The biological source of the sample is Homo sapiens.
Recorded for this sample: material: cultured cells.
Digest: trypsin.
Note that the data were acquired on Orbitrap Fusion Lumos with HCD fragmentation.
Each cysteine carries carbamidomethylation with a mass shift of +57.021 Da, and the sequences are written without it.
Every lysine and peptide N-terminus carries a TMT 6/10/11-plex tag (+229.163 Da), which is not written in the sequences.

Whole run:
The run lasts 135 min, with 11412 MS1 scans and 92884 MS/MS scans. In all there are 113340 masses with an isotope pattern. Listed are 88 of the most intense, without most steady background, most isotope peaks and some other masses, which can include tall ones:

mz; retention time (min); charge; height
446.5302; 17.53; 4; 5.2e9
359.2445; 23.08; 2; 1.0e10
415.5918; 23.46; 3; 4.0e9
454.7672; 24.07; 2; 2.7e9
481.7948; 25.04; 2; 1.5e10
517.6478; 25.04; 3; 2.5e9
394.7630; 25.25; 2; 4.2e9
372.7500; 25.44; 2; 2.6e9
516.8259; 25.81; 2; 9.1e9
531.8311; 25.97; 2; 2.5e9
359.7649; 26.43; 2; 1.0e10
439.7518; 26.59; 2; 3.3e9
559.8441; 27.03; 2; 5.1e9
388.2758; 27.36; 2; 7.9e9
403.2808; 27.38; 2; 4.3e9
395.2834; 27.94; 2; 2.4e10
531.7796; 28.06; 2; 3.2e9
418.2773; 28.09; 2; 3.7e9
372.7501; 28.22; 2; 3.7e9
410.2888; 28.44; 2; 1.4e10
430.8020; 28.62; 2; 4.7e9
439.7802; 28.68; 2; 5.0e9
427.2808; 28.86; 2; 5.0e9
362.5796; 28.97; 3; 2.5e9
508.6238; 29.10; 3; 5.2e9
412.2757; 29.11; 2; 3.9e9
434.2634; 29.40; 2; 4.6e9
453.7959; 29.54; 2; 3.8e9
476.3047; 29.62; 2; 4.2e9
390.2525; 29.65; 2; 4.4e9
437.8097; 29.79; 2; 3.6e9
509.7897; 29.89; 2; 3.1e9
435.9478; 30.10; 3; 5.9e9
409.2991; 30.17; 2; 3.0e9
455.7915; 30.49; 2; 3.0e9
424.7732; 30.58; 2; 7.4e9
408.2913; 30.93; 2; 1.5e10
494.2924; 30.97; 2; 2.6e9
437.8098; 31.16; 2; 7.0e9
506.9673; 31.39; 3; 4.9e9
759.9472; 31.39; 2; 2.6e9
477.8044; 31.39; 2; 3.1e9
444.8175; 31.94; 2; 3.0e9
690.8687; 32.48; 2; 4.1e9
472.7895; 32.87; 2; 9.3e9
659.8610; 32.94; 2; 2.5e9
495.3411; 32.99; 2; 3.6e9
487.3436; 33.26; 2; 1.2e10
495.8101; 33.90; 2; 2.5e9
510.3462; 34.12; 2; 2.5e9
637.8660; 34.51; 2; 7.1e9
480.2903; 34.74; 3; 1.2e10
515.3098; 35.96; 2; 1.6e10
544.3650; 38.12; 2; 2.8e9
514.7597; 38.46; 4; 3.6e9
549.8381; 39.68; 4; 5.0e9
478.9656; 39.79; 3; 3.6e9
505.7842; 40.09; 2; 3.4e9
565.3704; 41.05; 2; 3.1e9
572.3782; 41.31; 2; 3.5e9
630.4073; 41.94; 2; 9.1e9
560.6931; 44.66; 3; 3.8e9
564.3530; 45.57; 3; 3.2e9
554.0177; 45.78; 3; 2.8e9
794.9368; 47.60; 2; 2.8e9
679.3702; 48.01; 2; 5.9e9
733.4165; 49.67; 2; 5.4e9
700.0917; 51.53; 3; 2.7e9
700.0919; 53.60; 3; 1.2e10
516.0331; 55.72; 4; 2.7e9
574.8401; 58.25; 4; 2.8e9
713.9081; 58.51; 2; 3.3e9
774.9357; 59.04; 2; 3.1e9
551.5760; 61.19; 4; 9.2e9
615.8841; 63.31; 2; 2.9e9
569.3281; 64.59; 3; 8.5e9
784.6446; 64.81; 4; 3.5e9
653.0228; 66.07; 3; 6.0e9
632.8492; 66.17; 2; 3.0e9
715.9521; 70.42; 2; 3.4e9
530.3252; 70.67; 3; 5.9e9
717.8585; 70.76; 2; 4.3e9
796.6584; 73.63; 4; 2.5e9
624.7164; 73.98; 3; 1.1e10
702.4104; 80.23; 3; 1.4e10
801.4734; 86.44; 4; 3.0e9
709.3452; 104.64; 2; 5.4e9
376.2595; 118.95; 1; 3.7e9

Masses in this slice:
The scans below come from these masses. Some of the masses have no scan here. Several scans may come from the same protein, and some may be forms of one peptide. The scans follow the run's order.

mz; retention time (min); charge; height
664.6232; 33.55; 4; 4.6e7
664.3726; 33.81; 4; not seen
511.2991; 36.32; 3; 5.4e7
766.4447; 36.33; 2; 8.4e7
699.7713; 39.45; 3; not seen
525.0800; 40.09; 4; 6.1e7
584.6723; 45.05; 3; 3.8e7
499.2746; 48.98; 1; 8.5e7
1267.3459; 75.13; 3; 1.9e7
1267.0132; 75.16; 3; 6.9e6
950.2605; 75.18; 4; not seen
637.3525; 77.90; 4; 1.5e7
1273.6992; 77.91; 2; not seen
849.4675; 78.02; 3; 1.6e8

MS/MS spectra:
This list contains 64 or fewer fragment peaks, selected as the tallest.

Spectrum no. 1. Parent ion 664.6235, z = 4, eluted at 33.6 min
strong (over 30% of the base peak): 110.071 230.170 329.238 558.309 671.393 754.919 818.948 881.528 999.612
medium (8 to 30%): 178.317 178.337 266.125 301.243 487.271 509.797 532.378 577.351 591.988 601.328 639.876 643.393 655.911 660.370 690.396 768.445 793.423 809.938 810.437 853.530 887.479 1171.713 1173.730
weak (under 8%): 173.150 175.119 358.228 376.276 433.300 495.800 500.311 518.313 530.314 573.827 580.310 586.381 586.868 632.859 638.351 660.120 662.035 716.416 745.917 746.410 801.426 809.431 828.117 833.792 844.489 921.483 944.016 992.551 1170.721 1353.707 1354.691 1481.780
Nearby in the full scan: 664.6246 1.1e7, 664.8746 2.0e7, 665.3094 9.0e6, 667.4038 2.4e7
Annotation: 376.276 y1+ +K, 433.300 y2+ +G, 577.351 y4+ +GS, 793.423 y6+ +ES, 921.483 y7+ +Q, 639.876 y8++ +K, 690.396 y9++ +T, 754.919 y10++ +E, 818.948 y11++ +Q, 887.479 y12++ +H, 591.988 y12+++, 944.016 y13++ +L, 992.551 y14++ +P, 662.035 y14+++, 358.228 b1+ +Q, 487.271 b2+ +E, 558.309 b3+ +A, 671.393 b4+ +L, 768.445 b5+ +P, 881.528 b6+ +L, 509.797 b7++ +H, 573.827 b8++ +Q, 638.351 b9++ +E, 745.917 y10-H2O++, 746.410 y10-NH3++, 809.938 y11-H2O++, 810.437 y11-NH3++, 530.314 a3+, 643.393 a4+, 853.530 a6+, 660.120 prec-NH3++++, 266.125 int HQ, 716.416 int QETK, 110.071 H immonium, 230.170 cleaved tag, 660.370 prec-NH3++++ iso1
Plausible peptides:
- QEALPLHQETKQESGSGK via the M+1 peak, probability 99%

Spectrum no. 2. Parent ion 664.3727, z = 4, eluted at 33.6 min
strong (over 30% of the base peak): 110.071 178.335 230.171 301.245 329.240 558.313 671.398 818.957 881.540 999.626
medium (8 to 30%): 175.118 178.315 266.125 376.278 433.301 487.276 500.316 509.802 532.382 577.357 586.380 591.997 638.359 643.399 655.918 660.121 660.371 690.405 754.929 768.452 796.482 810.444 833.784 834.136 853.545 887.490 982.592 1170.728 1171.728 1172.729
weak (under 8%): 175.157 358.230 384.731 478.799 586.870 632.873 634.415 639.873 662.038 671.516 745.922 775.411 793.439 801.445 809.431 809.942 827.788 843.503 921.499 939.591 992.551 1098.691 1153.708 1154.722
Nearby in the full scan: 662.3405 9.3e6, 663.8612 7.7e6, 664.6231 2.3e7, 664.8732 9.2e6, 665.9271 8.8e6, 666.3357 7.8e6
Annotation: 376.278 y1+ +K, 433.301 y2+ +G, 577.357 y4+ +GS, 793.439 y6+ +ES, 921.499 y7+ +Q, 639.873 y8++ +K, 690.405 y9++ +T, 754.929 y10++ +E, 818.957 y11++ +Q, 887.490 y12++ +H, 591.997 y12+++, 992.551 y14++ +PL, 662.038 y14+++, 358.230 b1+ +Q, 487.276 b2+ +E, 558.313 b3+ +A, 671.398 b4+ +L, 768.452 b5+ +P, 881.540 b6+ +L, 509.802 b7++ +H, 638.359 b9++ +QE, 775.411 y6-H2O+, 745.922 y10-H2O++, 809.942 y11-H2O++, 810.444 y11-NH3++, 643.399 a4+, 853.545 a6+, 660.121 prec-NH3++++, 266.125 int HQ, 110.071 H immonium, 230.171 cleaved tag, 660.371 prec-NH3++++ iso1
Plausible peptides:
- QEALPLHQETKQESGSGK, probability 99%

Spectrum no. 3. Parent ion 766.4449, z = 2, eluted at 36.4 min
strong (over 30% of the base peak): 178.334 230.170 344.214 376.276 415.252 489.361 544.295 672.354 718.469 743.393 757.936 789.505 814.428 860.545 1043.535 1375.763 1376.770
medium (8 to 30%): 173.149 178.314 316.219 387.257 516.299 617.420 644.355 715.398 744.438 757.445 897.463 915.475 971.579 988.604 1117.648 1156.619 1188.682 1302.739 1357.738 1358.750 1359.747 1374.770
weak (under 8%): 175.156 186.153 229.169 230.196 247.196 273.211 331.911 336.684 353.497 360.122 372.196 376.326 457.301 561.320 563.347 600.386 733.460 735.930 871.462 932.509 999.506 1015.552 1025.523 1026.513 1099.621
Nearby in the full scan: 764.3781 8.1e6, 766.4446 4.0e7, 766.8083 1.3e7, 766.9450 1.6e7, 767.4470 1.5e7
Annotation: 376.276 y1+ +K, 489.361 y2+ +L, 617.420 y3+ +Q, 718.469 y4+ +T, 789.505 y5+ +A, 860.545 y6+ +A, 988.604 y7+ +Q, 1117.648 y8+ +E, 1188.682 y9+ +A, 344.214 b1+ +N, 415.252 b2+ +A, 544.295 b3+ +E, 672.354 b4+ +Q, 743.393 b5+ +A, 814.428 b6+ +A, 915.475 b7+ +T, 1043.535 b8+ +Q, 1156.619 b9+ +L, 971.579 y7-NH3+, 897.463 b7-H2O+, 1025.523 b8-H2O+, 1026.513 b8-NH3+, 316.219 a1+, 387.257 a2+, 516.299 a3+, 644.355 a4+, 715.398 a5+, 757.445 prec-H2O++, 757.936 prec-NH3++, 230.170 cleaved tag
Plausible peptides:
- NAEQAATQLK, probability 99%

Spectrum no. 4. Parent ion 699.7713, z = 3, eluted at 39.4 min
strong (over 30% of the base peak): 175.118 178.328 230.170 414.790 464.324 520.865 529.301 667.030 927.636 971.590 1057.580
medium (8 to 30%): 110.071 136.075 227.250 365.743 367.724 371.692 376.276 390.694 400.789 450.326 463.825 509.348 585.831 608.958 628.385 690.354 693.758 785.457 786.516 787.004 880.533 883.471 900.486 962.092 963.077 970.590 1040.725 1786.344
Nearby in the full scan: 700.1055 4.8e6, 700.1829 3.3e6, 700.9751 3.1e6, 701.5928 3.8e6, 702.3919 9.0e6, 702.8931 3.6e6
Annotation: 175.118 y1+ +R, 367.724 y4++ +KSD, 1057.580 y7+ +PPE, 529.301 y7++, 585.831 y8++ +I, 414.790 b4++, 927.636 b5+ +V, 464.324 b5++, 1040.725 b6+ +I, 520.865 b6++, 962.092 b12++, 693.758 prec-H2O+++, 883.471 int PPEKSD, 230.170 cleaved tag
Plausible peptides:
- KAGLVIPPEKSDR, probability 90%

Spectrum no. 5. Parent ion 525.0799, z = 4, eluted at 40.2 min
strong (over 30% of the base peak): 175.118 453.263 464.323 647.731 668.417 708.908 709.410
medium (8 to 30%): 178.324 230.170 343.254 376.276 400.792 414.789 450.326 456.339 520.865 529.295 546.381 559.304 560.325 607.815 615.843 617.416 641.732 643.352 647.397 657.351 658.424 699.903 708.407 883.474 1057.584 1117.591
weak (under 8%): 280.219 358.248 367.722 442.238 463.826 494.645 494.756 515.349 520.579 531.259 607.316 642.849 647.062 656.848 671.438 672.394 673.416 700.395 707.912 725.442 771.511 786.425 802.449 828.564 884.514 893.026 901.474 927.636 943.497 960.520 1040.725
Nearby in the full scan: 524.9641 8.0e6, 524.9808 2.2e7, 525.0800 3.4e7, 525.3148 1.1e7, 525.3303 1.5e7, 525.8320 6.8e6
Same neutral mass as scan 4, at another charge. The peaks in common include scan 4's b5+, b5++, b6+, b6++, y1+, y4++, y7+ and y7++.
Annotation: 175.118 y1+ +R, 367.722 y4++ +KSD, 960.520 y6+ +PE, 1057.584 y7+ +P, 529.295 y7++, 358.248 b3++ +KAG, 828.564 b4+ +L, 414.789 b4++, 927.636 b5+ +V, 464.323 b5++, 1040.725 b6+ +I, 520.865 b6++, 641.732 b12+++, 943.497 y6-NH3+, 520.579 prec-H2O++++, 560.325 int KSD, 883.474 int PPEKSD, 230.170 cleaved tag
Plausible peptides:
- KAGLVIPPEKSDR, probability 99%

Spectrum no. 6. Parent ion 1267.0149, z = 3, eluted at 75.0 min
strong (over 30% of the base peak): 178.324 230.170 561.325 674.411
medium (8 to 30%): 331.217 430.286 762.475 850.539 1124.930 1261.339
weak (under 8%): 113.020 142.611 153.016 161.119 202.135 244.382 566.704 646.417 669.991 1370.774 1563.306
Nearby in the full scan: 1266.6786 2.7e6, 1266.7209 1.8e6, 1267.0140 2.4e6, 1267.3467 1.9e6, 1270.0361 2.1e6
Annotation: 331.217 b1+ +T, 430.286 b2+ +V, 561.325 b3+ +M, 674.411 b4+ +I, 762.475 b10++, 646.417 a4+, 850.539 int PGPQLK, 230.170 cleaved tag
Plausible peptides:
- TVMIPGPQLKPEEEYEEAQGEAQKPQLA via the M+1 peak, probability 60%
- other, probability 40%

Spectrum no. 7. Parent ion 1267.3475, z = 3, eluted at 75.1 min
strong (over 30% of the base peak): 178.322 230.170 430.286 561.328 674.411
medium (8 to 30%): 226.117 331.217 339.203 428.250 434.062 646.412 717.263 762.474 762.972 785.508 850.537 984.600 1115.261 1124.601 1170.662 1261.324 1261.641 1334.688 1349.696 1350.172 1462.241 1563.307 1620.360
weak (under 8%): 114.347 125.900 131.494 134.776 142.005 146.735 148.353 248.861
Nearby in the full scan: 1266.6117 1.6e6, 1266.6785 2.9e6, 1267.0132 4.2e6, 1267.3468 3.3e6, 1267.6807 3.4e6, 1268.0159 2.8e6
Annotation: 428.250 y4+, 785.508 y5+ +K, 984.600 y7+ +AQ, 1170.662 y9+ +GE, 331.217 b1+ +T, 430.286 b2+ +V, 561.328 b3+ +M, 674.411 b4+ +I, 762.474 b10++, 1334.688 b20-NH3++, 646.412 a4+, 226.117 int PQ, 339.203 int PQL, 850.537 int PGPQLK, 230.170 cleaved tag, 762.972 b10++ iso1
Plausible peptides:
- TVMIPGPQLKPEEEYEEAQGEAQKPQLA via the M+2 peak, probability 90%

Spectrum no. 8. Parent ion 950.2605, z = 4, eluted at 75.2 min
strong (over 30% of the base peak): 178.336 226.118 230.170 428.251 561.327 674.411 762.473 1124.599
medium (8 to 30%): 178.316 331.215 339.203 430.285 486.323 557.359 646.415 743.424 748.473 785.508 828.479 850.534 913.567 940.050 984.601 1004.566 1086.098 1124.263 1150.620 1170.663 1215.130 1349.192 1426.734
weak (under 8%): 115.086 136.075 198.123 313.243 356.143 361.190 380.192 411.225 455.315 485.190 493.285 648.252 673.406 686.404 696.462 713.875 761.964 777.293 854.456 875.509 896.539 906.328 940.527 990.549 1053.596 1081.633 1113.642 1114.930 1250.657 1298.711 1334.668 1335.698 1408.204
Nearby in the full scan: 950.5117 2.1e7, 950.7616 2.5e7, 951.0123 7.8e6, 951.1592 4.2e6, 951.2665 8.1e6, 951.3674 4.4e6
Annotation: 428.251 y4+, 785.508 y5+ +K, 913.567 y6+ +Q, 984.601 y7+ +A, 1113.642 y8+ +E, 1170.663 y9+ +G, 1298.711 y10+ +Q, 331.215 b1+ +T, 430.285 b2+ +V, 561.327 b3+ +M, 674.411 b4+ +I, 828.479 b6+ +PG, 1053.596 b8+ +PQ, 762.473 b10++ +LK, 875.509 b12++ +PE, 940.050 b13++ +E, 1004.566 b14++ +E, 1086.098 b15++ +Y, 1150.620 b16++ +E, 1215.130 b17++ +E, 1250.657 b18++ +A, 1124.263 b24+++, 411.225 y4-NH3+, 896.539 y6-NH3+, 1334.668 b20-NH3++, 646.415 a4+, 198.123 int PQ-CO, 226.118 int PQ, 339.203 int PQL, 356.143 int PEE, 380.192 int PGPQ, 455.315 int KP, 485.190 int PEEE, 486.323 int QK, 557.359 int AQK, 648.252 int PEEEY, 686.404 int EAQK, 696.462 int PQLK, 777.293 int PEEEYE, 850.534 int PGPQLK, 136.075 Y immonium, 230.170 cleaved tag, 1124.599 b24+++ iso1
Plausible peptides:
- TVMIPGPQLKPEEEYEEAQGEAQKPQLA, probability 99%

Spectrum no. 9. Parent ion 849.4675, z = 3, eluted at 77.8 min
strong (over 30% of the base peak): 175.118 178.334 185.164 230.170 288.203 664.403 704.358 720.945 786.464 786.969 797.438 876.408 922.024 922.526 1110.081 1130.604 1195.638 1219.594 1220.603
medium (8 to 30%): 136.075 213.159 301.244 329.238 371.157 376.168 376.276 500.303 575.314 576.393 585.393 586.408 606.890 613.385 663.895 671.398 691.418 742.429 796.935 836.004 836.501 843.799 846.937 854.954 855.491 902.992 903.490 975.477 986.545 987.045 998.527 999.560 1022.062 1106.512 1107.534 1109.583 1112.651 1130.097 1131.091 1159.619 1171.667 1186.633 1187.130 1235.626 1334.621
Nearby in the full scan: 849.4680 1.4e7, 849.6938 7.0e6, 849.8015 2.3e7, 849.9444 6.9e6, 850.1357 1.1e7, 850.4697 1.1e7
Annotation: 175.118 y1+ +R, 288.203 y2+ +L, 575.314 y5+ +ASE, 704.358 y6+ +E, 876.408 y8+ +GD, 975.477 y9+ +V, 1106.512 y10+ +M, 1219.594 y11+ +L, 1334.621 y12+ +D, 902.992 y14++ +IK, 1109.583 y18++, 329.238 b1+ +V, 500.303 b3+ +GN, 613.385 b4+ +I, 742.429 b5+ +E, 606.890 b7++ +IK, 664.403 b8++ +D, 720.945 b9++ +L, 786.464 b10++ +M, 836.004 b11++ +V, 922.024 b13++ +GD, 986.545 b14++ +E, 1022.062 b15++ +A, 1130.097 b17++ +SE, 1186.633 b18++ +L, 301.244 a1+, 585.393 a4+, 843.799 prec-NH3+++, 230.170 cleaved tag, 786.969 b10++ iso1, 836.501 b11++ iso1, 903.490 y14++ iso1, 922.526 b13++ iso1, 987.045 b14++ iso1, 1187.130 b18++ iso1, 1220.603 y11+ iso1
Plausible peptides:
- VGNIEIKDLMVGDEASELR, probability 99%

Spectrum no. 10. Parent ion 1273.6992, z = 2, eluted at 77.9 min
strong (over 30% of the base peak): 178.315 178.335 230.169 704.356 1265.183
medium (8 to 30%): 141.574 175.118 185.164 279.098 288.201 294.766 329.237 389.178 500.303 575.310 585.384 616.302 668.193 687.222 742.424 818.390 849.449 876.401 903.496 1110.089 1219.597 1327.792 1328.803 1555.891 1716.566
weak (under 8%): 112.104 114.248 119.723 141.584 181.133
Same neutral mass as scan 9, in a different charge state and at about the same time. Shared peaks include scan 9's b3+, b5+, y1+, y2+, y5+, y6+, y8+ and y11+.
Annotation: 175.118 y1+ +R, 288.201 y2+ +L, 575.310 y5+ +ASE, 704.356 y6+ +E, 876.401 y8+ +GD, 1219.597 y11+ +LMV, 329.237 b1+ +V, 500.303 b3+ +GN, 742.424 b5+ +IE, 1327.792 b8+ +IKD, 1265.183 prec-NH3++, 230.169 cleaved tag, 1328.803 b8+ iso1
Plausible peptides:
- VGNIEIKDLMVGDEASELR, probability 99%

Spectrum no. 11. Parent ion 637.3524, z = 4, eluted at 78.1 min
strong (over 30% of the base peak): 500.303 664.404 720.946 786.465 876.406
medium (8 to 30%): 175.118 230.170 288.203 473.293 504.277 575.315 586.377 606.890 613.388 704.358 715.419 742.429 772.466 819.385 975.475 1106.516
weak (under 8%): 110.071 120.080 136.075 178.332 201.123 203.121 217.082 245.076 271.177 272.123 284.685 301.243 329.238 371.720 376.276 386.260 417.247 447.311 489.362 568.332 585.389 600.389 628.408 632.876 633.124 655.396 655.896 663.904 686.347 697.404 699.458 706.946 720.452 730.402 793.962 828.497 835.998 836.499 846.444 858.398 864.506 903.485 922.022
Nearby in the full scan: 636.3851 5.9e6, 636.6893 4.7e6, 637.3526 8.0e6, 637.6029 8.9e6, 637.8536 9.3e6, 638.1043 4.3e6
Same neutral mass as scan 9, at another charge and at about the same time. Recurring here: that scan's b13++, y1+, y2+, y5+, y6+, y8+, y9+ and y10+.
Annotation: 175.118 y1+ +R, 288.203 y2+ +L, 417.247 y3+ +E, 504.277 y4+ +S, 575.315 y5+ +A, 704.358 y6+ +E, 819.385 y7+ +D, 876.406 y8+ +G, 975.475 y9+ +V, 1106.516 y10+ +M, 846.444 y13++ +KDL, 329.238 b1+ +V, 386.260 b2+ +G, 500.303 b3+ +N, 613.388 b4+ +I, 742.429 b5+ +E, 606.890 b7++ +IK, 664.404 b8++ +D, 720.946 b9++ +L, 786.465 b10++ +M, 835.998 b11++ +V, 864.506 b12++ +G, 922.022 b13++ +D, 271.177 y2-NH3+, 686.347 y6-H2O+, 858.398 y8-H2O+, 655.396 b8-H2O++, 655.896 b8-NH3++, 301.243 a1+, 585.389 a4+, 217.082 int SE, 245.076 int DE, 272.123 int VGD, 473.293 int KD, 586.377 int IKD, 600.389 int EIK, 699.458 int IKDL, 715.419 int EIKD, 230.170 cleaved tag, 836.499 b11++ iso1
Plausible peptides:
- VGNIEIKDLMVGDEASELR, probability 99%

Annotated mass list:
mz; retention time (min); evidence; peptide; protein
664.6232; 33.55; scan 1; QEALPLHQETKQESGSGK via the M+1 peak; KTN1
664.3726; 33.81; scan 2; QEALPLHQETKQESGSGK; KTN1
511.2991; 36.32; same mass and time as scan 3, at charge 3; NAEQAATQLK; KTN1
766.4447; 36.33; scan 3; NAEQAATQLK; KTN1
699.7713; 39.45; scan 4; KAGLVIPPEKSDR; MRPL45
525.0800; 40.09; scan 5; KAGLVIPPEKSDR; MRPL45
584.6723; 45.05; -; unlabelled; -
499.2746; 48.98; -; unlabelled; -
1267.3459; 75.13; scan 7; TVMIPGPQLKPEEEYEEAQGEAQKPQLA via the M+2 peak; MRPL45
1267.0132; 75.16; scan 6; TVMIPGPQLKPEEEYEEAQGEAQKPQLA via the M+1 peak (uncertain); MRPL45, if the peptide is right
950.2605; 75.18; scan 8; TVMIPGPQLKPEEEYEEAQGEAQKPQLA; MRPL45
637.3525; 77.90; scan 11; VGNIEIKDLMVGDEASELR; ACTR2
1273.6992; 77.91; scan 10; VGNIEIKDLMVGDEASELR; ACTR2
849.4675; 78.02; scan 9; VGNIEIKDLMVGDEASELR; ACTR2

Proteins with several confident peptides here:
- Scans 1, 2 and 3: 2 peptides of Kinectin (KTN1, Q86UP2). These scans cover residues 191-208 and 478-487 of its 1357 residues.
- Scans 4, 5, 7 and 8: 2 peptides of Large ribosomal subunit protein mL45 (MRPL45, Q9BRJ2). These scans cover residues 62-74 and 279-306 of its 306 residues. Scan 6 may belong here too.